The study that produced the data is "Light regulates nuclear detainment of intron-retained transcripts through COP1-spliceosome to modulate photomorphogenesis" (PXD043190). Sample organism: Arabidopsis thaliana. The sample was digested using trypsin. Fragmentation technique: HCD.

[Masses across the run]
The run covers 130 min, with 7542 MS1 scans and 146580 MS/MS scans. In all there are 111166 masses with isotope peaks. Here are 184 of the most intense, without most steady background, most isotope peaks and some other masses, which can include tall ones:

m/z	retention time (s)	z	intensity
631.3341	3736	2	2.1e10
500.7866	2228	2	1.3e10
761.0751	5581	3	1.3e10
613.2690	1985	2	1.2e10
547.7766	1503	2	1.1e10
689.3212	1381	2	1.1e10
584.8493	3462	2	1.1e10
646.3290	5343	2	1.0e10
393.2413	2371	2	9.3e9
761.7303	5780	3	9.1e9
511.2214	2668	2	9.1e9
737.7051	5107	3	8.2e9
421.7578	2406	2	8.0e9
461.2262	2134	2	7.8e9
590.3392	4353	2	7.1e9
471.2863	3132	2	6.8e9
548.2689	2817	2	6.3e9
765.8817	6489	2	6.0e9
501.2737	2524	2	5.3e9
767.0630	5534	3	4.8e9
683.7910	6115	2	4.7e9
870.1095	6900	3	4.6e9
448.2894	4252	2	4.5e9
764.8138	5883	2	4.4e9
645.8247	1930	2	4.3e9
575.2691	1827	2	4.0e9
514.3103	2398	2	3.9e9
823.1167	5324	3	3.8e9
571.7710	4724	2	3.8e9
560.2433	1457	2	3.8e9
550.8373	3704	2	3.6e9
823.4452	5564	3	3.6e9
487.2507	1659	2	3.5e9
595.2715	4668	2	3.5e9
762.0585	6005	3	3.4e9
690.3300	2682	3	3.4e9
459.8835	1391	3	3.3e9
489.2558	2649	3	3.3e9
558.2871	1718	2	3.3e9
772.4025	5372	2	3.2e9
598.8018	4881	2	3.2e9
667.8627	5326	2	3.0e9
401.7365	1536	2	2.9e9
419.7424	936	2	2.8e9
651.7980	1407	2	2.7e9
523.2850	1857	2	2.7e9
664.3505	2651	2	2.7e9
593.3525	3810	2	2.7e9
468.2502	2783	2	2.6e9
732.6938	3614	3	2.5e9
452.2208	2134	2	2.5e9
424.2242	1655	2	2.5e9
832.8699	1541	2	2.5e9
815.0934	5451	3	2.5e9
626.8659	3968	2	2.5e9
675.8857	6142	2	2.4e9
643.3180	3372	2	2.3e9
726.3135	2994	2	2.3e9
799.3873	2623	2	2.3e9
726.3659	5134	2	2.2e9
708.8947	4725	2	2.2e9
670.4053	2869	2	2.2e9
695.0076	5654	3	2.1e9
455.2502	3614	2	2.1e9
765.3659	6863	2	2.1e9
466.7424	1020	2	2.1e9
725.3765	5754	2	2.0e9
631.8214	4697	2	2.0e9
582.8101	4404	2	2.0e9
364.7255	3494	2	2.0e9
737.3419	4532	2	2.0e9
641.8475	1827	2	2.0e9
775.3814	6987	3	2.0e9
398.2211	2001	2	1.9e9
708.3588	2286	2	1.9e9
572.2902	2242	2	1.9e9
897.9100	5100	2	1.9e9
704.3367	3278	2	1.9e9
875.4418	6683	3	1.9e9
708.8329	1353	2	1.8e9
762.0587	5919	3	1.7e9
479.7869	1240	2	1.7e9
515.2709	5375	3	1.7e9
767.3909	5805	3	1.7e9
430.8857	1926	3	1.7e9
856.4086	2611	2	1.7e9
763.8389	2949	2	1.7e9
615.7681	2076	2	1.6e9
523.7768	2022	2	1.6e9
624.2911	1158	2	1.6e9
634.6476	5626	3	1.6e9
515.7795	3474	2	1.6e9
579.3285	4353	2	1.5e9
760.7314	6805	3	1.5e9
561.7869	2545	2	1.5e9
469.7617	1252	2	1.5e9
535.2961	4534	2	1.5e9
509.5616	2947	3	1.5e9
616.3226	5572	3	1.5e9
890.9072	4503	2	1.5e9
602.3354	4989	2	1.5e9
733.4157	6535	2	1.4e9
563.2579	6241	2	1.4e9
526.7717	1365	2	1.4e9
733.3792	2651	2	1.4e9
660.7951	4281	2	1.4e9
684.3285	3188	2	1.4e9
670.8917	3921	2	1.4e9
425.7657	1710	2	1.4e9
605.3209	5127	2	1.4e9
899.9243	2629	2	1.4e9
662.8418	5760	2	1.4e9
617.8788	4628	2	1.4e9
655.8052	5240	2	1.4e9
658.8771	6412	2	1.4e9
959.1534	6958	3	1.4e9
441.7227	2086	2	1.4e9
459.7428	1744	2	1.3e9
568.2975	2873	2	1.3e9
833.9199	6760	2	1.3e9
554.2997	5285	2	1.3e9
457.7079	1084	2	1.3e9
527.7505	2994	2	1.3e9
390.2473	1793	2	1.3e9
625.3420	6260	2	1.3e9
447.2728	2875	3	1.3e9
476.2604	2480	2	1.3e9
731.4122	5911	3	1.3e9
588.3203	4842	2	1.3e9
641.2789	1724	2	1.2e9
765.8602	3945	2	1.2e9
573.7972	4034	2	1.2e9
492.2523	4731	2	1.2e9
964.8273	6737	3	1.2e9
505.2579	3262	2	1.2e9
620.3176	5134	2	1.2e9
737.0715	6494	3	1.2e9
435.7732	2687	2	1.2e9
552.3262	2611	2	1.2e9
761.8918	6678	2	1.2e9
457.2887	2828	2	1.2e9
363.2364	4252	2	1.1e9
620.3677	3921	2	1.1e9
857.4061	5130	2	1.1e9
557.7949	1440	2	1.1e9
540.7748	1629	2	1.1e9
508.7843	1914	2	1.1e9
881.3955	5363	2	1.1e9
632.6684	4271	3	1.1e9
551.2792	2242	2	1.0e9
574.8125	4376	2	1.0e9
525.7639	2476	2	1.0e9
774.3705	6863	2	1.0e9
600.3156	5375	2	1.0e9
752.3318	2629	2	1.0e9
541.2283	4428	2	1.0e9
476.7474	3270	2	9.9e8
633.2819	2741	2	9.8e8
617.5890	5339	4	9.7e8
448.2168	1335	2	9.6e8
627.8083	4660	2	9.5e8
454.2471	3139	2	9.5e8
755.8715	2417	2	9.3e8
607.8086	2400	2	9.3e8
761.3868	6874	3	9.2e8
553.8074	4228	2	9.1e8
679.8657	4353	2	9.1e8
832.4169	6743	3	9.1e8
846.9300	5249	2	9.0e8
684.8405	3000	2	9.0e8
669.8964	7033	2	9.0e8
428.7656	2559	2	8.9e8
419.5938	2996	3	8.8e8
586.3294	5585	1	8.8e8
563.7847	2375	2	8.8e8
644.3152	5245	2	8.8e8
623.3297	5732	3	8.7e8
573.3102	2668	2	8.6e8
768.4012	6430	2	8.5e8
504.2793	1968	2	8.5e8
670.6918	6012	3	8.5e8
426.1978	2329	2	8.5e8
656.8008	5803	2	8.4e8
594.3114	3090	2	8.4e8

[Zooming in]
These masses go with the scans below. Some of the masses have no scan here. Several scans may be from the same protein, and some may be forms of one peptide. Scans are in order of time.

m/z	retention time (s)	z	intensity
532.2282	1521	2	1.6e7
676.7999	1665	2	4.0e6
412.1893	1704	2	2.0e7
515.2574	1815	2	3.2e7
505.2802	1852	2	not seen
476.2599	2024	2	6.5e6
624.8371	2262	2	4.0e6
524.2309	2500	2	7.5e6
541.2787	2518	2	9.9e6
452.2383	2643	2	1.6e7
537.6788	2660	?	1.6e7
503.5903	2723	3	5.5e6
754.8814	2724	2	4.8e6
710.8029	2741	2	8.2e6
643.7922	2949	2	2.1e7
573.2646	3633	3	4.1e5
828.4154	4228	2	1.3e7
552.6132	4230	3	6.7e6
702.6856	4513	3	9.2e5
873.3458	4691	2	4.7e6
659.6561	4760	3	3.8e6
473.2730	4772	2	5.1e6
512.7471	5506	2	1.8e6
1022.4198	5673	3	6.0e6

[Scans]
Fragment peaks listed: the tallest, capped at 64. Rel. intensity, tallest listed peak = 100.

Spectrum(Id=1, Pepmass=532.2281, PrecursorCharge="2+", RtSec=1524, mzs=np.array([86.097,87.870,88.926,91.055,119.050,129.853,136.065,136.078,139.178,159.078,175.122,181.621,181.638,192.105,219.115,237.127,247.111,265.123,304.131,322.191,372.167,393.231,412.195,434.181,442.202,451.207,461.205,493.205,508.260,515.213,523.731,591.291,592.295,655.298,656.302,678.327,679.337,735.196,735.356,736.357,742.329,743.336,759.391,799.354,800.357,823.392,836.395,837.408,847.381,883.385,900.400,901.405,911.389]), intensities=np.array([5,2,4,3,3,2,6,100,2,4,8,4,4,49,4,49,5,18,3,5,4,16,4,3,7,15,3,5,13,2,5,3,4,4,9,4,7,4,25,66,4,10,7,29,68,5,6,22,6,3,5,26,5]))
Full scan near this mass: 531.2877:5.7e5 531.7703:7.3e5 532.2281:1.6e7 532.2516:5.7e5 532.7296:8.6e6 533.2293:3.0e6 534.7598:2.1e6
Ion assignments: 175.122 is y1 | 322.191 is y2 | 393.231 is y3 | 508.260 is y4 | 655.298 is y5 | 742.329 is y6 | 799.354 is y7 | 900.400 is y8 | 265.123 is b2 | 678.327 is y6-64 | 735.356 is y7-64 | 247.111 is b2-18 | 304.131 is b3-18 | 237.127 is a2 | 136.078 is Imm-Y
Suggested sequence: YTGSM[Oxidation]DAFR
Certainty: confident, 99%
Not ruled out: none in contention
From: Mitochondrial carnitine/acylcarnitine carrier-like protein (BOU, Q93XM7)

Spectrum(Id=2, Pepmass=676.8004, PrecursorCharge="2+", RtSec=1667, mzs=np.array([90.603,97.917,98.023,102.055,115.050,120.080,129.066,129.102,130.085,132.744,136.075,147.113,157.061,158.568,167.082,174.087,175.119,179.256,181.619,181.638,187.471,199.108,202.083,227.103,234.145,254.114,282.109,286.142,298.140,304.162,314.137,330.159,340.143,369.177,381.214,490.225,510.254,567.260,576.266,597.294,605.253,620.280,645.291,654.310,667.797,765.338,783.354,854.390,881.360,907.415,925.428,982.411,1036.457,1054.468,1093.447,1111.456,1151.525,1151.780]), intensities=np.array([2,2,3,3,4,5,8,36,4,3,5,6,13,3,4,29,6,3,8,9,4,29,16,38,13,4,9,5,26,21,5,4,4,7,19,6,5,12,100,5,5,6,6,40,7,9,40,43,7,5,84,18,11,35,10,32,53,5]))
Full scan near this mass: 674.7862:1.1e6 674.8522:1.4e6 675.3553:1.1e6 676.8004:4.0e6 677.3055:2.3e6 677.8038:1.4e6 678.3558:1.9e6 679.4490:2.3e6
Ion assignments: 147.113 is y1 | 234.145 is y2 | 381.214 is y3 | 510.254 is y4 | 597.294 is y5 | 654.310 is y6 | 783.354 is y7 | 854.390 is y8 | 925.428 is y9 | 1054.468 is y10 | 1151.525 is y11 | 576.266 is y11(2+) | 202.083 is b2 | 129.102 is y1-18 | 130.085 is y1-17 | 765.338 is y7-18 | 907.415 is y9-18 | 1036.457 is y10-18 | 567.260 is y11-18(2+) | 282.109 is b3-17 | 174.087 is a2 | 667.797 is p-18(2+) | 199.108 is internal PE-28 | 227.103 is internal PE | 298.140 is internal PEA | 314.137 is internal SPE | 369.177 is internal PEAA | 102.055 is Imm-E | 120.080 is Imm-F
Suggested sequence: NSPEAAEGSEFSK
Certainty: confident, 99%
Not ruled out: none in contention
From: Cellulose synthase-like protein B4 (CSLB4, O80891)

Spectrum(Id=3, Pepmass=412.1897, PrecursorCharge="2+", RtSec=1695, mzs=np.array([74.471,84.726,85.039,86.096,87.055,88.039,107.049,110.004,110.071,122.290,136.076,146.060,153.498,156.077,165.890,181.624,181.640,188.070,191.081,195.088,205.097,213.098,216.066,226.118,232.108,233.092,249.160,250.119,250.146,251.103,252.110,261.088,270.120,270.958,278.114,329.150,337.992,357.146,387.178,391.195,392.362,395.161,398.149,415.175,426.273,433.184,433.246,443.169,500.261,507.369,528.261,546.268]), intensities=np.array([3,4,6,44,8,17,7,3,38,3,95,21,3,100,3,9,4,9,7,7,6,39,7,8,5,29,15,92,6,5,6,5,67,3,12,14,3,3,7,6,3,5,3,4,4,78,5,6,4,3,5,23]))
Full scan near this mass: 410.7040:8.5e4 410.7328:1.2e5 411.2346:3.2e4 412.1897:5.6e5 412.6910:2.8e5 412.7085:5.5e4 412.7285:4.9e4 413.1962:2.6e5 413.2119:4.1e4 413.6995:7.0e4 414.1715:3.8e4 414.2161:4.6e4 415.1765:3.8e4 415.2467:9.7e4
Ion assignments: 156.077 is y1 | 213.098 is y2 | 270.120 is y3 | 433.184 is y4 | 546.268 is y5 | 278.114 is b2 | 391.195 is b3 | 195.088 is y2-18 | 252.110 is y3-18 | 415.175 is y4-18 | 261.088 is b2-17 | 87.055 is a1 | 250.119 is a2 | 86.096 is Imm-L/I | 110.071 is Imm-H | 136.076 is Imm-Y
Suggested sequence: NYIYGGH
Certainty: confident, 98%
Not ruled out: none in contention
From: Large ribosomal subunit protein uL18z (RPL5A, Q8LBI1) (or a close relative)

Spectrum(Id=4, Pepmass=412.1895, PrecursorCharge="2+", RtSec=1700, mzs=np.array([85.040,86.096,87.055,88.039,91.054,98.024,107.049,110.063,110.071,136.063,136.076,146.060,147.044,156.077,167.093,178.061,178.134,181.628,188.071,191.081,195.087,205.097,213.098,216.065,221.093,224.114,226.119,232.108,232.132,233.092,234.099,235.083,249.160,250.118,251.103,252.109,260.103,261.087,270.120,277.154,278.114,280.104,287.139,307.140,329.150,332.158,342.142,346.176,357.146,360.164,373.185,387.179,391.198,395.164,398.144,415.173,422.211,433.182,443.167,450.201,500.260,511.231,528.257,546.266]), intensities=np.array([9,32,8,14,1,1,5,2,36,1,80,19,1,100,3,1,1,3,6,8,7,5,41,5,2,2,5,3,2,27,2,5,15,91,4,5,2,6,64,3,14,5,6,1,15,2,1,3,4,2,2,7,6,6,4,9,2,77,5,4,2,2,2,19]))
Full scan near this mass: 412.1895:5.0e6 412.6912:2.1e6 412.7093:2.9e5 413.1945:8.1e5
The same precursor as scan 3 and at about the same time. Shared peaks include scan 3's b2, b3, y1, y2, y3, y4 and y5.
Ion assignments: 156.077 is y1 | 213.098 is y2 | 270.120 is y3 | 433.182 is y4 | 546.266 is y5 | 278.114 is b2 | 391.198 is b3 | 195.087 is y2-18 | 252.109 is y3-18 | 415.173 is y4-18 | 260.103 is b2-18 | 261.087 is b2-17 | 373.185 is b3-18 | 87.055 is a1 | 250.118 is a2 | 221.093 is internal YG | 249.160 is internal YI-28 | 277.154 is internal YI | 86.096 is Imm-L/I | 110.071 is Imm-H | 136.076 is Imm-Y
Suggested sequence: NYIYGGH
Certainty: confident, 98%
Not ruled out: none in contention
From: Large ribosomal subunit protein uL18z (RPL5A, Q8LBI1) (or a close relative)

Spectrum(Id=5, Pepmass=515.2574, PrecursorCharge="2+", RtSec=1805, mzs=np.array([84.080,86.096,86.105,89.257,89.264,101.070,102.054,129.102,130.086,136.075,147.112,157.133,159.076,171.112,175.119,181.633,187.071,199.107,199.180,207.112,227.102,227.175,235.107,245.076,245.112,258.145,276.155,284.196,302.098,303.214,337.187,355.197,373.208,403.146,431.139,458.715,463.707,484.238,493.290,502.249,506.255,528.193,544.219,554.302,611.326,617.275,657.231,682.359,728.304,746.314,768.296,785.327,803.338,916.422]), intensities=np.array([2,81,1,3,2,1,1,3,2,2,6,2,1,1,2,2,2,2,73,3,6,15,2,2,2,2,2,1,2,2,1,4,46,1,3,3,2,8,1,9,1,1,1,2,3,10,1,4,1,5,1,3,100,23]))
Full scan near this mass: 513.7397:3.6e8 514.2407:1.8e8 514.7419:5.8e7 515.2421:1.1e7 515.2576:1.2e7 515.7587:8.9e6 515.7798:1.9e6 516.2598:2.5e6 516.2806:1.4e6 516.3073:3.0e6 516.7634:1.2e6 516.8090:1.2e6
Ion assignments: 147.112 is y1 | 276.155 is y2 | 373.208 is y3 | 502.249 is y4 | 617.275 is y5 | 746.314 is y6 | 803.338 is y7 | 916.422 is y8 | 458.715 is y8(2+) | 227.175 is b2 | 284.196 is b3 | 129.102 is y1-18 | 130.086 is y1-17 | 258.145 is y2-18 | 355.197 is y3-18 | 484.238 is y4-18 | 728.304 is y6-18 | 785.327 is y7-18 | 199.180 is a2 | 506.255 is p-18(2+) | 159.076 is internal GE-28 | 171.112 is internal LG | 187.071 is internal GE | 199.107 is internal EP-28 | 227.102 is internal EP | 245.076 is internal ED | 302.098 is internal GED | 431.139 is internal GEDE | 84.080 is Imm-K-17 | 86.096 is Imm-L/I | 102.054 is Imm-E
Suggested sequence: LLGEDEPEK
Certainty: confident, 99%
Not ruled out: none in contention
From: Large ribosomal subunit protein uL18z (RPL5A, Q8LBI1) (or a close relative)

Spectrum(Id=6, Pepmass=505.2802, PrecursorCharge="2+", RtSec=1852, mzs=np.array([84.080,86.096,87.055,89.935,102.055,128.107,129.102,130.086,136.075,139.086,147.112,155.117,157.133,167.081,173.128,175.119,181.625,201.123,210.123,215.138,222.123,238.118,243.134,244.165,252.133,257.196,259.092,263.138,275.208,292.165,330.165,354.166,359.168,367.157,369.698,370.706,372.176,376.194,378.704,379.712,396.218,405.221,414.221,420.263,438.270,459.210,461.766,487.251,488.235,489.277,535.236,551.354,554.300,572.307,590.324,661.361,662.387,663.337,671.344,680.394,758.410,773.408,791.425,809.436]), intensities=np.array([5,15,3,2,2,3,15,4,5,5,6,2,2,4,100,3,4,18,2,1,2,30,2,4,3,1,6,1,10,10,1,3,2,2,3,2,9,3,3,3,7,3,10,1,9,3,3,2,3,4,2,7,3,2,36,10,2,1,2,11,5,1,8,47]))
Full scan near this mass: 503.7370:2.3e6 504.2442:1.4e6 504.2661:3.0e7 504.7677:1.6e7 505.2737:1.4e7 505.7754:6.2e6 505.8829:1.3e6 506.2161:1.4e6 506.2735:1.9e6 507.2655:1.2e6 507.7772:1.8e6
Ion assignments: 147.112 is y1 | 275.208 is y2 | 438.270 is y3 | 551.354 is y4 | 680.394 is y5 | 809.436 is y6 | 405.221 is y6(2+) | 461.766 is y7(2+) | 201.123 is b2 | 330.165 is b3 | 459.210 is b4 | 129.102 is y1-18 | 130.086 is y1-17 | 257.196 is y2-18 | 420.263 is y3-18 | 662.387 is y5-18 | 791.425 is y6-18 | 396.218 is y6-18(2+) | 173.128 is a2 | 215.138 is internal IE-28 | 243.134 is internal IE | 259.092 is internal EE | 292.165 is internal YK | 354.166 is internal IEE-18 | 372.176 is internal IEE | 535.236 is internal EELY | 84.080 is Imm-K-17 | 86.096 is Imm-L/I | 102.055 is Imm-E | 136.075 is Imm-Y
Suggested sequence: SIEELYKK
Certainty: confident, 99%
Not ruled out: none in contention
From: Large ribosomal subunit protein uL18z (RPL5A, Q8LBI1)

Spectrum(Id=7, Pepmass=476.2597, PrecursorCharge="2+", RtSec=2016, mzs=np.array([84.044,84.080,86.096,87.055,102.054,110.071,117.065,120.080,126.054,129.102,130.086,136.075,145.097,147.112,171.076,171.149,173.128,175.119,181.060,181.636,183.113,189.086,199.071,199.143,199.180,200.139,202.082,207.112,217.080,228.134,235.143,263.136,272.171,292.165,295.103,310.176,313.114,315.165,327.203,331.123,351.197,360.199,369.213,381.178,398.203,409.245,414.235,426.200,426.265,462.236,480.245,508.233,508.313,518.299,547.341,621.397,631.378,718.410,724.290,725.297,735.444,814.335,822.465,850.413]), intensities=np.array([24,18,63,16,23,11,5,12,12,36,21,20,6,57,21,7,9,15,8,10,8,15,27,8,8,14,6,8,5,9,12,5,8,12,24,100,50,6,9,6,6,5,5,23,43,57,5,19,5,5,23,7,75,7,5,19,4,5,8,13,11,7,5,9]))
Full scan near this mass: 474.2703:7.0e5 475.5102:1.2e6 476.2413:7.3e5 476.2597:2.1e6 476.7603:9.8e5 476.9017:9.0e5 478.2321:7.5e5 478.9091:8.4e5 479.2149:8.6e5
Ion assignments: 147.112 is y1 | 310.176 is y2 | 409.245 is y3 | 508.313 is y4 | 621.397 is y5 | 735.444 is y6 | 822.465 is y7 | 217.080 is b2 | 331.123 is b3 | 129.102 is y1-18 | 130.086 is y1-17 | 292.165 is y2-18 | 718.410 is y6-17 | 199.071 is b2-18 | 313.114 is b3-18 | 426.200 is b4-18 | 102.054 is a1 | 189.086 is a2 | 171.149 is internal VV-28 | 199.143 is internal VV | 200.139 is internal NI-28 | 202.082 is internal SN | 228.134 is internal NI | 315.165 is internal SNI | 327.203 is internal NIV | 414.235 is internal SNIV | 84.044 is Imm-E-18 | 84.080 is Imm-K-17 | 86.096 is Imm-L/I | 87.055 is Imm-N | 136.075 is Imm-Y
Suggested sequence: ESNIVVYK
Certainty: confident, 99%
Not ruled out: none in contention
From: Coatomer subunit zeta-3 (At4g08520, Q8H1F4)

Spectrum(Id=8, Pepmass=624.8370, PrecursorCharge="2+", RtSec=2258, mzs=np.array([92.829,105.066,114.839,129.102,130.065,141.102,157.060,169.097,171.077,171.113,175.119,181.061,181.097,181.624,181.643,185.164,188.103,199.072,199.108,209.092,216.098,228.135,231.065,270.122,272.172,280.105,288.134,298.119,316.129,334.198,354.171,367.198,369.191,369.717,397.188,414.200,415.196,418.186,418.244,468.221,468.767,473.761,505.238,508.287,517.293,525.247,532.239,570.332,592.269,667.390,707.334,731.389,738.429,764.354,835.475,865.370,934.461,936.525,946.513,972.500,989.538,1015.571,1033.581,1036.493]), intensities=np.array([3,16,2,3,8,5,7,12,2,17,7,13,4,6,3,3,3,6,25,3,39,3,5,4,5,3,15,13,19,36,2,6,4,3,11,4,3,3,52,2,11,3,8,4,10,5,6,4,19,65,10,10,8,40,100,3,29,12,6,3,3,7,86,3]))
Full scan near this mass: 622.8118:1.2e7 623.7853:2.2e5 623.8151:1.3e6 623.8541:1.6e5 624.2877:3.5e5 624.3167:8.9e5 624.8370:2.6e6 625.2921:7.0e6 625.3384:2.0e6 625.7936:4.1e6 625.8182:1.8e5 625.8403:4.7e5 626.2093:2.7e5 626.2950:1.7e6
Ion assignments: 175.119 is y1 | 272.172 is y2 | 570.332 is y5 | 667.390 is y6 | 334.198 is y6(2+) | 738.429 is y7 | 369.717 is y7(2+) | 835.475 is y8 | 418.244 is y8(2+) | 936.525 is y9 | 468.767 is y9(2+) | 1033.581 is y10 | 517.293 is y10(2+) | 216.098 is b2 | 414.200 is b4 | 1015.571 is y10-18 | 508.287 is y10-18(2+) | 199.072 is b2-17 | 188.103 is a2 | 141.102 is internal PA-28 | 169.097 is internal PA | 171.113 is internal PT-28 | 181.097 is internal PT-18 | 199.108 is internal PT | 367.198 is internal PTPA
Suggested sequence: SQPTPAPGQLPR
Certainty: confident, 99%
Not ruled out: none in contention
From: Mitochondrial carnitine/acylcarnitine carrier-like protein (BOU, Q93XM7)

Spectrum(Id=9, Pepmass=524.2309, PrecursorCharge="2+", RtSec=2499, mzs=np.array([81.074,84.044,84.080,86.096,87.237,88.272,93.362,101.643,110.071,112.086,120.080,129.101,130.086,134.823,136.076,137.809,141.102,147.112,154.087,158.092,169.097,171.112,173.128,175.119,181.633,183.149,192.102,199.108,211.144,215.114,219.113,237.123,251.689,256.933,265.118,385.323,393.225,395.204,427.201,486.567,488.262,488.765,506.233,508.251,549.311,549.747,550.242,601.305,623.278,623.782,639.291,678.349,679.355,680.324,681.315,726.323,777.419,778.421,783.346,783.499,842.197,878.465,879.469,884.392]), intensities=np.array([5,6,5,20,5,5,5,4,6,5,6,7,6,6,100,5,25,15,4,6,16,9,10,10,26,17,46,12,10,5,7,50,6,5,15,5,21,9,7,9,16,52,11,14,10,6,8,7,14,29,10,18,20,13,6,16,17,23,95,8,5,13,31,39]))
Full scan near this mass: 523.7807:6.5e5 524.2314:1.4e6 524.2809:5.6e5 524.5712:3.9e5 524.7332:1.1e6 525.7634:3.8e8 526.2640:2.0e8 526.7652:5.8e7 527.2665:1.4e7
Relative to scan 1, this peptide measures about 15.99 Da lighter. The peaks in common include scan 1's b2, y1, y3 and y4. Shifted by that mass: that scan's y5 to 639.291, y6 to 726.323, y7 to 783.346, y8 to 884.392.
Ion assignments: 175.119 is y1 | 393.225 is y3 | 508.251 is y4 | 639.291 is y5 | 726.323 is y6 | 783.346 is y7 | 884.392 is y8 | 265.118 is b2 | 158.092 is y1-17 | 237.123 is a2 | 112.086 is Imm-R-17 | 120.080 is Imm-F | 136.076 is Imm-Y
Suggested sequence: YTGSMDAFR
Certainty: confident, 99%
Not ruled out: none in contention
From: Mitochondrial carnitine/acylcarnitine carrier-like protein (BOU, Q93XM7)

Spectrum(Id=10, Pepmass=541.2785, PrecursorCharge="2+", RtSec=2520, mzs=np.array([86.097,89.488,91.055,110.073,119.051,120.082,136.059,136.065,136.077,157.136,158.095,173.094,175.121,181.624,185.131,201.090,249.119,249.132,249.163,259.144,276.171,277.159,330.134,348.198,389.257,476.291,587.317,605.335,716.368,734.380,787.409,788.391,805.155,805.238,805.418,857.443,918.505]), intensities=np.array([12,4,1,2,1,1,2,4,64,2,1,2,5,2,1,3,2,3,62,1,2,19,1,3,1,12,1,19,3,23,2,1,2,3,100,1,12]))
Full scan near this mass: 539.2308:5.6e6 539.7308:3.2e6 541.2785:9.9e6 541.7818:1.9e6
Ion assignments: 175.121 is y1 | 276.171 is y2 | 389.257 is y3 | 476.291 is y4 | 605.335 is y5 | 734.380 is y6 | 805.418 is y7 | 918.505 is y8 | 277.159 is b2 | 348.198 is b3 | 158.095 is y1-17 | 716.368 is y6-18 | 787.409 is y7-18 | 788.391 is b7-18 | 249.163 is a2 | 157.136 is internal LA-28 | 173.094 is internal AE-28 | 185.131 is internal LA | 201.090 is internal AE | 330.134 is internal AEE | 86.097 is Imm-L/I | 136.077 is Imm-Y
Suggested sequence: YLAEESLTR
Certainty: confident, 99%
Not ruled out: none in contention
From: Cellulose synthase-like protein B4 (CSLB4, O80891)

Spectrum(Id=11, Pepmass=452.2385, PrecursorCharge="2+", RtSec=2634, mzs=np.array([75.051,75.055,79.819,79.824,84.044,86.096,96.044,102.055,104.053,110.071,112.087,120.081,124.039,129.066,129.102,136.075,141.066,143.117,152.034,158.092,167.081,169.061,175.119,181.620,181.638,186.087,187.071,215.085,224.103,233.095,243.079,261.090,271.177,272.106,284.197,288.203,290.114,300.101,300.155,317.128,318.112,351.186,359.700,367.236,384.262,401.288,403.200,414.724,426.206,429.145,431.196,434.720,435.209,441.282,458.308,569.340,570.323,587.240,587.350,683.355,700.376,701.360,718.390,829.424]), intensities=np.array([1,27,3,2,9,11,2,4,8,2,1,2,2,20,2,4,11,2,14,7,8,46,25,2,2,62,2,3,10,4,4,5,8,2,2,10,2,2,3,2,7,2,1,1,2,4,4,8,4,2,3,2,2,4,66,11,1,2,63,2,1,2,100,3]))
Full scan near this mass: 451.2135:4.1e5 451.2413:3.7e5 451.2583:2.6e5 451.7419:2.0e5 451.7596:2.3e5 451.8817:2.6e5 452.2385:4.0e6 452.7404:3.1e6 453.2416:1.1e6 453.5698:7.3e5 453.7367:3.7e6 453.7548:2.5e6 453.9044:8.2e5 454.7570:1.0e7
Ion assignments: 175.119 is y1 | 288.203 is y2 | 401.288 is y3 | 458.308 is y4 | 587.350 is y5 | 718.390 is y6 | 359.700 is y6(2+) | 186.087 is b2 | 317.128 is b3 | 271.177 is y2-17 | 384.262 is y3-17 | 441.282 is y4-17 | 569.340 is y5-18 | 570.323 is y5-17 | 700.376 is y6-18 | 701.360 is y6-17 | 351.186 is y6-17(2+) | 829.424 is y7-17 | 414.724 is y7-18(2+) | 169.061 is b2-17 | 300.101 is b3-17 | 429.145 is b4-17 | 158.092 is a2 | 187.071 is internal EG | 233.095 is internal ME-28 | 243.079 is internal ME-18 | 261.090 is internal ME | 284.197 is internal GLL | 300.155 is internal EGL | 318.112 is internal MEG | 431.196 is internal MEGL | 84.044 is Imm-E-18 | 86.096 is Imm-L/I | 102.055 is Imm-E | 104.053 is Imm-M | 112.087 is Imm-R-17
Suggested sequence: GQMEGLLR
Certainty: confident, 99%
Not ruled out: none in contention
From: Mitochondrial carnitine/acylcarnitine carrier-like protein (BOU, Q93XM7)

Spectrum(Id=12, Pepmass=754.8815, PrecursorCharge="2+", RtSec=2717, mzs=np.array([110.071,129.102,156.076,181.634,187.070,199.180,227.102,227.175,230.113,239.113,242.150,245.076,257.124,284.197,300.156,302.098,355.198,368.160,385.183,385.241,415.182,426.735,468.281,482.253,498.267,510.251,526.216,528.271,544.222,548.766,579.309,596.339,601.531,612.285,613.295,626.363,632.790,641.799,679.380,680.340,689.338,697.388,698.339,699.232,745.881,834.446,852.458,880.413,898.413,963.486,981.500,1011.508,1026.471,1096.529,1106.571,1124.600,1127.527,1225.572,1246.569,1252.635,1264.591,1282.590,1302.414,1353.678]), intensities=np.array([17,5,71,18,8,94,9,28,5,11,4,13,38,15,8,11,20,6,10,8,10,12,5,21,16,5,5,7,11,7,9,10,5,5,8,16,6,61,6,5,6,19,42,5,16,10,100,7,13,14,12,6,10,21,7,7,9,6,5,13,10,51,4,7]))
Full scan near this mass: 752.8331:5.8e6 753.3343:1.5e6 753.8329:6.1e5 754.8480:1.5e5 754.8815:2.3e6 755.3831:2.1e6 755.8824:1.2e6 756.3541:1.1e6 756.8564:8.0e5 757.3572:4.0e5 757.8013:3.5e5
Compared with scan 5, the neutral mass is about 479.25 Da heavier. Recurring here: scan 5's b2 and b3. Shifted by that mass: scan 5's y1 to 626.363 (y5 here), y3 to 852.458 (y7 here), y4 to 981.500 (y8 here), y5 to 1096.529 (y9 here), y6 to 1225.572 (y10 here).
Ion assignments: 156.076 is y1 | 257.124 is y2 | 385.183 is y3 | 498.267 is y4 | 626.363 is y5 | 852.458 is y7 | 426.735 is y7(2+) | 981.500 is y8 | 1096.529 is y9 | 548.766 is y9(2+) | 1225.572 is y10 | 613.295 is y10(2+) | 1282.590 is y11 | 641.799 is y11(2+) | 698.339 is y12(2+) | 227.175 is b2 | 284.197 is b3 | 528.271 is b5 | 1011.508 is b9 | 1252.635 is b11 | 1353.678 is b12 | 239.113 is y2-18 | 368.160 is y3-17 | 834.446 is y7-18 | 963.486 is y8-18 | 482.253 is y8-18(2+) | 1264.591 is y11-18 | 632.790 is y11-18(2+) | 689.338 is y12-18(2+) | 510.251 is b5-18 | 1106.571 is b10-18 | 199.180 is a2 | 745.881 is p-18(2+) | 187.070 is internal GE | 227.102 is internal EP | 230.113 is internal QT | 242.150 is internal LQ | 245.076 is internal ED | 300.156 is internal LGE | 302.098 is internal GED | 355.198 is internal PEK | 415.182 is internal LGED | 468.281 is internal PEKL | 596.339 is internal PEKLQ | 697.388 is internal PEKLQT | 110.071 is Imm-H
Suggested sequence: LLGEDEPEKLQTH
Certainty: confident, 99%
Not ruled out: none in contention
From: Large ribosomal subunit protein uL18z (RPL5A, Q8LBI1) (or a close relative)

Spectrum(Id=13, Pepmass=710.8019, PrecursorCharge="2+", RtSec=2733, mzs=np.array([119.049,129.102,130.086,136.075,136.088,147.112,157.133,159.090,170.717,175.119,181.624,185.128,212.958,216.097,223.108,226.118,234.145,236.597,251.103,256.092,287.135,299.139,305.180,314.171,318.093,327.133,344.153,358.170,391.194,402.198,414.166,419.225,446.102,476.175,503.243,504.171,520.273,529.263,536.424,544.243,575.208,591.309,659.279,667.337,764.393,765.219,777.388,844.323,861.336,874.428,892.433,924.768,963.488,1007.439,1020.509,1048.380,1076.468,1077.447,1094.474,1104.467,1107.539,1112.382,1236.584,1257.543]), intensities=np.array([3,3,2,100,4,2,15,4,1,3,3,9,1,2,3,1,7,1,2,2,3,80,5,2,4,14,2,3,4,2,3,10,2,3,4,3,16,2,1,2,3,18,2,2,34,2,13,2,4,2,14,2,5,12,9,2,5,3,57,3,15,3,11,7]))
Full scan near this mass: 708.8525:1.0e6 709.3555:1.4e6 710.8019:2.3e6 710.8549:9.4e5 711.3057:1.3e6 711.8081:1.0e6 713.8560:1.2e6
Ion assignments: 147.112 is y1 | 234.145 is y2 | 305.180 is y3 | 419.225 is y4 | 520.273 is y5 | 591.309 is y6 | 777.388 is y7 | 1007.439 is y9 | 1094.474 is y10 | 1257.543 is y11 | 327.133 is b2 | 414.166 is b3 | 129.102 is y1-18 | 130.086 is y1-17 | 402.198 is y4-17 | 503.243 is y5-17 | 1076.468 is y10-18 | 1077.447 is y10-17 | 299.139 is a2 | 216.097 is internal TN | 223.108 is internal YS-28 | 251.103 is internal YS | 287.135 is internal ATN | 318.093 is internal SDD | 358.170 is internal ATNA | 504.171 is internal SDDW | 136.075 is Imm-Y | 159.090 is Imm-W
Suggested sequence: YYSDDWATNASK
Certainty: confident, 99%
Not ruled out: none in contention
From: Coatomer subunit zeta-3 (At4g08520, Q8H1F4)

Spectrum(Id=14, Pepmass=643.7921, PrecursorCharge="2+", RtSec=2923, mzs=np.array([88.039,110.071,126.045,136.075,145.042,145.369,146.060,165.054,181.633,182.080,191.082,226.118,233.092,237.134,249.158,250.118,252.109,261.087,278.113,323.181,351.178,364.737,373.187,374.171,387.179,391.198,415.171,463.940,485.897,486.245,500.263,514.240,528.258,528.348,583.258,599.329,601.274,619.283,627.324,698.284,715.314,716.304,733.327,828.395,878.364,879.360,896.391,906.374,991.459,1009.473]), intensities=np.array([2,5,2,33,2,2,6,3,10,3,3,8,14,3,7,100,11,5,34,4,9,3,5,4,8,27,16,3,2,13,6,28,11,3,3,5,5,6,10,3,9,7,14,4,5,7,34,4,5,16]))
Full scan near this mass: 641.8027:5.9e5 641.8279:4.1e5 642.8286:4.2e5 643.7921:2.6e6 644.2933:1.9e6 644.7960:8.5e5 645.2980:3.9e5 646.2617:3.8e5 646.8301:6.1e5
Compared with scan 3, the neutral mass is about 463.20 Da heavier. Shared peaks include scan 3's b2 and b3. Moved by the same mass: scan 3's y1 to 619.283 (y5 here), y3 to 733.327 (y7 here), y4 to 896.391 (y8 here), y5 to 1009.473 (y9 here).
Ion assignments: 182.080 is y1 | 619.283 is y5 | 733.327 is y7 | 896.391 is y8 | 1009.473 is y9 | 278.113 is b2 | 391.198 is b3 | 991.459 is b9 | 601.274 is y5-18 | 715.314 is y7-18 | 716.304 is y7-17 | 879.360 is y8-17 | 261.087 is b2-17 | 373.187 is b3-18 | 374.171 is b3-17 | 250.118 is a2 | 237.134 is internal HV | 252.109 is internal GGH | 351.178 is internal GGHV | 415.171 is internal YGGH | 110.071 is Imm-H | 136.075 is Imm-Y
Suggested sequence: NYIYGGHVSNY
Certainty: confident, 99%
Not ruled out: none in contention
From: Large ribosomal subunit protein uL18z (RPL5A, Q8LBI1) (or a close relative)

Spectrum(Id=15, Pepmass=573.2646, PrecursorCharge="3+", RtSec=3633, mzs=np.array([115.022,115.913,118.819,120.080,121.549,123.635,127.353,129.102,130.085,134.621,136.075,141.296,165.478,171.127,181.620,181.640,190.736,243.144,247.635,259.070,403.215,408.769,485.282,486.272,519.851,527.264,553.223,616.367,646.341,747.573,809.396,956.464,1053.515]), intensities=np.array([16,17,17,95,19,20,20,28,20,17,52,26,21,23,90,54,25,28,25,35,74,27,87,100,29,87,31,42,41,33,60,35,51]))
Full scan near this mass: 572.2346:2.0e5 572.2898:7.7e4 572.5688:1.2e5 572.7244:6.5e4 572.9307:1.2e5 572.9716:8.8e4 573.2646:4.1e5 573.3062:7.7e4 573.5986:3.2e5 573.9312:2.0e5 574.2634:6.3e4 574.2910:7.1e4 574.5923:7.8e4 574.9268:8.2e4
Ion assignments: 403.215 is y3 | 646.341 is y5 | 809.396 is y6 | 956.464 is y7 | 1053.515 is y8 | 527.264 is y8(2+) | 259.070 is b2-17 | 120.080 is Imm-F | 136.075 is Imm-Y
Suggested sequence: QM[Oxidation]QNFPFYDKPMR
Certainty: fairly confident, 90%
Not ruled out: none in contention
From: U2 small nuclear ribonucleoprotein B'' (U2B'', O22922) (or a close relative)

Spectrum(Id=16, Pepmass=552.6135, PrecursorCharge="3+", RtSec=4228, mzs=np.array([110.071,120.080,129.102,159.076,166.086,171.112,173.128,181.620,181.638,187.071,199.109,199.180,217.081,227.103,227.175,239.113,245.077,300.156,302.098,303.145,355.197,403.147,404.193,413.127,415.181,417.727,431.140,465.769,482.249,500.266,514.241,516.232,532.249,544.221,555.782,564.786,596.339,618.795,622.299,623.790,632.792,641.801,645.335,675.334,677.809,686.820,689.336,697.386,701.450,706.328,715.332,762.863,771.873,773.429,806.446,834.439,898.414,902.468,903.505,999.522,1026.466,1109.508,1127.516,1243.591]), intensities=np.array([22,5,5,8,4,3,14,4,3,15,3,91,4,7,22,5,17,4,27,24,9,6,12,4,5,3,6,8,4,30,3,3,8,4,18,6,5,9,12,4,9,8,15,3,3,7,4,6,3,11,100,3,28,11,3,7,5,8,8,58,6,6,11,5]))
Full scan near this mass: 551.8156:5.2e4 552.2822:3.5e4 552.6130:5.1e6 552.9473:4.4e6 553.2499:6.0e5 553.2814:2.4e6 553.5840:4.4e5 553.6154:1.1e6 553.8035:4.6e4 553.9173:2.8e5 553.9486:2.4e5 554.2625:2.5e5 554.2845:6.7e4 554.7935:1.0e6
Compared with scan 12, the neutral mass is about 147.07 Da heavier. Shared peaks include scan 12's b2. Moved by the same mass: that scan's y1 to 303.145 (y2 here), y2 to 404.193 (y3 here), y3 to 532.249 (y4 here), y4 to 645.335 (y5 here), y5 to 773.429 (y6 here).
Ion assignments: 166.086 is y1 | 303.145 is y2 | 404.193 is y3 | 532.249 is y4 | 645.335 is y5 | 773.429 is y6 | 902.468 is y7 | 999.522 is y8 | 500.266 is y8(2+) | 564.786 is y9(2+) | 1243.591 is y10 | 622.299 is y10(2+) | 686.820 is y11(2+) | 715.332 is y12(2+) | 771.873 is y13(2+) | 227.175 is b2 | 514.241 is y4-18 | 555.782 is y9-18(2+) | 706.328 is y12-18(2+) | 762.863 is y13-18(2+) | 199.180 is a2 | 159.076 is internal GE-28 | 171.112 is internal LG | 187.071 is internal GE | 199.109 is internal EP-28 | 217.081 is internal ED-28 | 227.103 is internal EP | 239.113 is internal TH | 245.077 is internal ED | 300.156 is internal LGE | 302.098 is internal GED | 355.197 is internal PEK | 415.181 is internal LGED | 431.140 is internal GEDE | 596.339 is internal PEKLQ | 697.386 is internal PEKLQT | 110.071 is Imm-H | 120.080 is Imm-F
Suggested sequence: LLGEDEPEKLQTHF
Certainty: confident, 99%
Not ruled out: none in contention
From: Large ribosomal subunit protein uL18z (RPL5A, Q8LBI1) (or a close relative)

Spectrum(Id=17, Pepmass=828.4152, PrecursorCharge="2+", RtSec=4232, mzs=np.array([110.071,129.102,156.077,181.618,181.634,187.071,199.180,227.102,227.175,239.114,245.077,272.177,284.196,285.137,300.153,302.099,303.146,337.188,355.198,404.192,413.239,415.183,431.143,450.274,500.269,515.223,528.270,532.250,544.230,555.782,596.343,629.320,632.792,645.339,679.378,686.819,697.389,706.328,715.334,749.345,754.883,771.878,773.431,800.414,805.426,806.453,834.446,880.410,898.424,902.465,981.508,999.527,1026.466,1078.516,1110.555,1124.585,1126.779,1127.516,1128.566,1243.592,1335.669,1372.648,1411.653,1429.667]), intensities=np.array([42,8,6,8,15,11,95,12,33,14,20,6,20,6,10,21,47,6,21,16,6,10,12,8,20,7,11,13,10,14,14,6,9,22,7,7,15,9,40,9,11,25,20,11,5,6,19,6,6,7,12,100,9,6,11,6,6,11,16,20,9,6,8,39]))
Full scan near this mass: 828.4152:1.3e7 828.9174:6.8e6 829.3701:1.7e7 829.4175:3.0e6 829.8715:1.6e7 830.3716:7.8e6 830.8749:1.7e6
The same neutral mass as scan 16, at another charge and at about the same time. The peaks in common include that scan's y6, y7, y8, y8(2+), y10, y11(2+), y12(2+) and y13(2+).
Ion assignments: 303.146 is y2 | 404.192 is y3 | 532.250 is y4 | 645.339 is y5 | 773.431 is y6 | 902.465 is y7 | 999.527 is y8 | 500.269 is y8(2+) | 1128.566 is y9 | 1243.592 is y10 | 1372.648 is y11 | 686.819 is y11(2+) | 1429.667 is y12 | 715.334 is y12(2+) | 771.878 is y13(2+) | 227.175 is b2 | 284.196 is b3 | 413.239 is b4 | 528.270 is b5 | 1124.585 is b10 | 285.137 is y2-18 | 515.223 is y4-17 | 981.508 is y8-18 | 1110.555 is y9-18 | 555.782 is y9-18(2+) | 1411.653 is y12-18 | 706.328 is y12-18(2+) | 1335.669 is b12-18 | 199.180 is a2 | 187.071 is internal GE | 227.102 is internal EP | 239.114 is internal TH | 245.077 is internal ED | 302.099 is internal GED | 337.188 is internal PEK-18 | 355.198 is internal PEK | 415.183 is internal LGED | 431.143 is internal GEDE | 596.343 is internal PEKLQ | 697.389 is internal PEKLQT | 110.071 is Imm-H
Suggested sequence: LLGEDEPEKLQTHF
Certainty: confident, 99%
Not ruled out: none in contention
From: Large ribosomal subunit protein uL18z (RPL5A, Q8LBI1) (or a close relative)

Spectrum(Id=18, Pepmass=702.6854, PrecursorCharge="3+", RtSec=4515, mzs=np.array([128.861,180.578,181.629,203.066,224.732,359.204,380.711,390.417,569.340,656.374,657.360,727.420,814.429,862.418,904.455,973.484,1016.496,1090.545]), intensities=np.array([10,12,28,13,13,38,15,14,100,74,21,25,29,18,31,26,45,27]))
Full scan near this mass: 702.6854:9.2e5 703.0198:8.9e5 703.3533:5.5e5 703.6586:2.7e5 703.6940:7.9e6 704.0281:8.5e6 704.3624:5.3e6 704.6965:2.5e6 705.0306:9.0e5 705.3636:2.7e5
Ion assignments: 359.204 is y3 | 569.340 is y5 | 656.374 is y6 | 727.420 is y7 | 814.429 is y8 | 1016.496 is y10 | 904.455 is b8 | 1090.545 is b10 | 973.484 is b9-18 | 203.066 is internal SD
Suggested sequence: TSSFRDPLSVSDSASPIPSR
Certainty: fairly confident, 90%
Not ruled out: none in contention
From: hypothetical protein (AT9943_LOCUS23186, A0A7G2FN03)

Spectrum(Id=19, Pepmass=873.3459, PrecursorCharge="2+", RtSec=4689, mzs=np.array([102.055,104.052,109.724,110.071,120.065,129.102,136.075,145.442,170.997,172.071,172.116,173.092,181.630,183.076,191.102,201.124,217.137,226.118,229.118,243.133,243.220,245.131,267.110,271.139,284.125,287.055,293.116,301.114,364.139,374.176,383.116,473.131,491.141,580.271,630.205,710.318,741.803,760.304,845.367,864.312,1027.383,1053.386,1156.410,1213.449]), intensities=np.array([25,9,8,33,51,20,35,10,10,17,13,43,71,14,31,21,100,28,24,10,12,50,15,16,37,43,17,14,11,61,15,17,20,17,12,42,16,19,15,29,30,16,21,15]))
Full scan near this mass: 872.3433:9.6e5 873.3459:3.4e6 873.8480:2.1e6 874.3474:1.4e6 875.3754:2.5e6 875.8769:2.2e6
Ion assignments: 120.065 is y1 | 191.102 is y2 | 245.131 is b2 | 374.176 is b3 | 864.312 is b7 | 1027.383 is b8 | 1156.410 is b9 | 1213.449 is b10 | 102.055 is y1-18 | 173.092 is y2-18 | 217.137 is a2 | 172.071 is internal GN | 201.124 is internal VE-28 | 229.118 is internal VE | 243.133 is internal LE | 271.139 is internal GNV | 301.114 is internal EGN | 491.141 is internal EMDD | 104.052 is Imm-M | 136.075 is Imm-Y
Suggested sequence: MLEMDDEYEGNVEAT
Certainty: confident, 99%
Not ruled out: none in contention
From: Large ribosomal subunit protein uL18z (RPL5A, Q8LBI1) (or a close relative)

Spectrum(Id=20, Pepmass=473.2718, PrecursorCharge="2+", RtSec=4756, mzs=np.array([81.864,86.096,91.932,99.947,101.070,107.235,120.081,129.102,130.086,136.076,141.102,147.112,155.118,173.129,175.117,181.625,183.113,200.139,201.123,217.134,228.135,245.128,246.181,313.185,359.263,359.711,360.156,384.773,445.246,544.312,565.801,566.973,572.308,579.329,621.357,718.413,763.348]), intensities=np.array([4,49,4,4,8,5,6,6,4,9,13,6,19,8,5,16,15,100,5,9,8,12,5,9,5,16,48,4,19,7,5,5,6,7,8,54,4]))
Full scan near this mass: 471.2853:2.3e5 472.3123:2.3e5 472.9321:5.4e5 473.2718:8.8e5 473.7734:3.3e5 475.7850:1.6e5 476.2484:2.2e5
Ion assignments: nothing assigned
Suggested sequence: unknown

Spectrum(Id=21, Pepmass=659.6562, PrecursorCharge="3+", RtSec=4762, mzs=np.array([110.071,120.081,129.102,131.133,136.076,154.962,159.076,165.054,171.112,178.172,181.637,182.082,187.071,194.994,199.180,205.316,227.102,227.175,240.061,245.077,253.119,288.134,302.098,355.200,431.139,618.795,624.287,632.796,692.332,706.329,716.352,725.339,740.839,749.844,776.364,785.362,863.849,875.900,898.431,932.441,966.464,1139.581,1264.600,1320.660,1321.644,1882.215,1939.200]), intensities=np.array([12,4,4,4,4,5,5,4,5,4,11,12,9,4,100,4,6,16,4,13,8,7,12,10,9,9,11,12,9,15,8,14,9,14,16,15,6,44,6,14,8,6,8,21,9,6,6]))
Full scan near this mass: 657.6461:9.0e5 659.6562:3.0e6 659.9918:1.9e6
Relative to scan 16, this peptide measures about 321.13 Da heavier. The peaks in common include that scan's b2. Shifted by that mass, divided by the ion's charge: scan 16's y5 to 966.464 (y8 here), y8 to 1320.660 (y11 here), y12(2+) to 875.900 (y15(2+) here), y13(2+) to 932.441 (y16(2+) here).
Ion assignments: 182.082 is y1 | 253.119 is y2 | 966.464 is y8 | 1320.660 is y11 | 875.900 is y15(2+) | 932.441 is y16(2+) | 227.175 is b2 | 716.352 is y12-18(2+) | 199.180 is a2 | 159.076 is internal SA | 171.112 is internal LG | 187.071 is internal GE | 227.102 is internal EP | 245.077 is internal ED | 302.098 is internal GED | 355.200 is internal PEK | 431.139 is internal GEDE | 110.071 is Imm-H | 120.081 is Imm-F | 136.076 is Imm-Y
Suggested sequence: LLGEDEPEKLQTHFSAY
Certainty: confident, 99%
Not ruled out: none in contention
From: Large ribosomal subunit protein uL18z (RPL5A, Q8LBI1) (or a close relative)

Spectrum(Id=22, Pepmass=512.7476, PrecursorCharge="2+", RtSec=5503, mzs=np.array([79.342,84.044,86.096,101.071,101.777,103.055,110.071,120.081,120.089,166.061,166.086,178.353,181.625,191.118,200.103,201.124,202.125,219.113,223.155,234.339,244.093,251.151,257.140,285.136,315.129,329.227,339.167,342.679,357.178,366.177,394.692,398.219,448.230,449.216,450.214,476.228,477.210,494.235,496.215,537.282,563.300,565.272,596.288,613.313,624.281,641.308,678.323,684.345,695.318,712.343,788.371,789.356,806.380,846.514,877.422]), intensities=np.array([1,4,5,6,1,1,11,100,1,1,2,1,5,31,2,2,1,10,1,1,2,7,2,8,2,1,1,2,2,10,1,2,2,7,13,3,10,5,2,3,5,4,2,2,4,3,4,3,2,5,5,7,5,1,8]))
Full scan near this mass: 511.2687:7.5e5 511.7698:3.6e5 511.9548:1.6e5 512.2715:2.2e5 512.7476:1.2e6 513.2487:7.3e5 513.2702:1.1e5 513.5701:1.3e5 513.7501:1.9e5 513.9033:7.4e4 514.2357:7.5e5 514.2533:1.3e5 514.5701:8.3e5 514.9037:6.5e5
Ion assignments: 166.086 is y1 | 450.214 is y3 | 563.300 is y4 | 678.323 is y5 | 806.380 is y6 | 877.422 is y7 | 219.113 is b2 | 712.343 is b6 | 788.371 is y6-18 | 789.356 is y6-17 | 394.692 is y6-18(2+) | 695.318 is b6-17 | 191.118 is a2 | 684.345 is a6 | 200.103 is internal AQ | 223.155 is internal LH-28 | 244.093 is internal QD | 251.151 is internal LH | 257.140 is internal HF-28 | 285.136 is internal HF | 315.129 is internal AQD | 357.178 is internal QDL | 366.177 is internal DLH | 398.219 is internal LHF | 494.235 is internal QDLH | 84.044 is Imm-Q-17 | 86.096 is Imm-L/I | 101.071 is Imm-Q | 110.071 is Imm-H | 120.081 is Imm-F
Suggested sequence: FAQDLHFF
Certainty: confident, 99%
Not ruled out: none in contention
From: Coatomer subunit zeta-3 (At4g08520, Q8H1F4) (or a close relative)

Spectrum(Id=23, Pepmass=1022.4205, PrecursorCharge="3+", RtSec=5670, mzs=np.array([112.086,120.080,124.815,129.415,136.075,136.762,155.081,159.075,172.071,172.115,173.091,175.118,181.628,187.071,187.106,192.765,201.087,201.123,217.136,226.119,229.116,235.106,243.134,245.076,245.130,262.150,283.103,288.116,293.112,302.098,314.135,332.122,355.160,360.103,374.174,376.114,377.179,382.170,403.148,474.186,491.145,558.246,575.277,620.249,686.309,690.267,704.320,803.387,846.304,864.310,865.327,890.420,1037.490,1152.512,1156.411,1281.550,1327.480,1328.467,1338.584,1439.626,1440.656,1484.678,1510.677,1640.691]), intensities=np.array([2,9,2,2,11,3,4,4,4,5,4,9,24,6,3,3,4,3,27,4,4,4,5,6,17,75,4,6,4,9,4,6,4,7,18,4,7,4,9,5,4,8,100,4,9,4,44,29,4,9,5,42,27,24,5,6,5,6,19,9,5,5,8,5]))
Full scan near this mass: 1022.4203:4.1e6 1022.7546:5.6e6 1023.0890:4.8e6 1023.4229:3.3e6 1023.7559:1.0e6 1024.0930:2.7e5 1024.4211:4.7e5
Relative to scan 19, the neutral mass is about 1319.56 Da heavier. The peaks in common include scan 19's b2, b3, b7 and b9. Moved by the same mass: scan 19's y1 to 1439.626 (y13 here), y2 to 1510.677 (y14 here).
Ion assignments: 175.118 is y1 | 262.150 is y2 | 377.179 is y3 | 575.277 is y5 | 704.320 is y6 | 803.387 is y7 | 890.420 is y8 | 1037.490 is y9 | 1152.512 is y10 | 1281.550 is y11 | 1338.584 is y12 | 1439.626 is y13 | 1510.677 is y14 | 245.130 is b2 | 374.174 is b3 | 864.310 is b7 | 1156.411 is b9 | 1327.480 is b11 | 558.246 is y5-17 | 686.309 is y6-18 | 846.304 is b7-18 | 217.136 is a2 | 155.081 is internal AT-18 | 159.075 is internal TG | 172.071 is internal GN | 173.091 is internal AT | 187.071 is internal EG | 187.106 is internal SV | 201.087 is internal EA | 201.123 is internal VE-28 | 229.116 is internal VE | 235.106 is internal FS | 243.134 is internal LE | 245.076 is internal DE | 288.116 is internal TGE | 293.112 is internal EY | 302.098 is internal GED | 314.135 is internal PTD | 360.103 is internal DDE | 376.114 is internal EMD | 403.148 is internal TGED | 491.145 is internal EMDD | 112.086 is Imm-R-17 | 120.080 is Imm-F | 136.075 is Imm-Y
Suggested sequence: MLEMDDEYEGNVEATGEDFSVEPTDSR
Certainty: confident, 99%
Not ruled out: none in contention
From: Large ribosomal subunit protein uL18z (RPL5A, Q8LBI1) (or a close relative)

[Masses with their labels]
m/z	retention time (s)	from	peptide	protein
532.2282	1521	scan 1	YTGSM[Oxidation]DAFR	BOU
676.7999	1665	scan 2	NSPEAAEGSEFSK	CSLB4
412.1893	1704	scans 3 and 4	NYIYGGH	RPL5A (or a close relative)
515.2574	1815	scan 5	LLGEDEPEK	RPL5A (or a close relative)
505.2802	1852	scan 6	SIEELYKK	RPL5A
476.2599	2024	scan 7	ESNIVVYK	At4g08520
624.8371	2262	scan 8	SQPTPAPGQLPR	BOU
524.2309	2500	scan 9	YTGSMDAFR	BOU
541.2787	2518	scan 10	YLAEESLTR	CSLB4
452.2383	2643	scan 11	GQMEGLLR	BOU
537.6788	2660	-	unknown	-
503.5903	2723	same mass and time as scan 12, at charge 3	LLGEDEPEKLQTH	RPL5A (or a close relative)
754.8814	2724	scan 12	LLGEDEPEKLQTH	RPL5A (or a close relative)
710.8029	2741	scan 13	YYSDDWATNASK	At4g08520
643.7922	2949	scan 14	NYIYGGHVSNY	RPL5A (or a close relative)
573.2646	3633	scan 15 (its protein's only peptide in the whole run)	QM[Oxidation]QNFPFYDKPMR	U2B'' (or a close relative) (rests on one peptide)
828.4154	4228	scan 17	LLGEDEPEKLQTHF	RPL5A (or a close relative)
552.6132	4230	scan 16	LLGEDEPEKLQTHF	RPL5A (or a close relative)
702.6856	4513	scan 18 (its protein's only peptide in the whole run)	TSSFRDPLSVSDSASPIPSR	hypothetical protein (A0A7G2FN03) (rests on one peptide)
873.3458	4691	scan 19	MLEMDDEYEGNVEAT	RPL5A (or a close relative)
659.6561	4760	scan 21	LLGEDEPEKLQTHFSAY	RPL5A (or a close relative)
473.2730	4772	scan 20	unknown	-
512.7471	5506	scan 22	FAQDLHFF	At4g08520 (or a close relative)
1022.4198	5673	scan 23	MLEMDDEYEGNVEATGEDFSVEPTDSR	RPL5A (or a close relative)

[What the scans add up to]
- Scans 1, 8, 9 and 11: 3 peptides of Mitochondrial carnitine/acylcarnitine carrier-like protein (BOU, Q93XM7). These scans cover residues 34-45, 88-95 and 251-259 of its 300 residues.
- Scans 2 and 10: 2 peptides of Cellulose synthase-like protein B4 (CSLB4, O80891). These scans cover residues 176-188 and 392-400 of its 755 residues.
- Scans 3, 4, 5, 6, 12, 14, 16, 17, 19, 21 and 23: 9 peptides of Large ribosomal subunit protein uL18z (RPL5A, Q8LBI1). These scans cover residues 112-138, 196-206, 209-225 and 234-241 of its 301 residues. 8 of the peptides could also come from a close relative.
- Scans 7, 13 and 22: 3 peptides of Coatomer subunit zeta-3 (At4g08520, Q8H1F4). These scans cover residues 28-39 and 65-80 of its 181 residues. 1 of the peptides could also come from a close relative.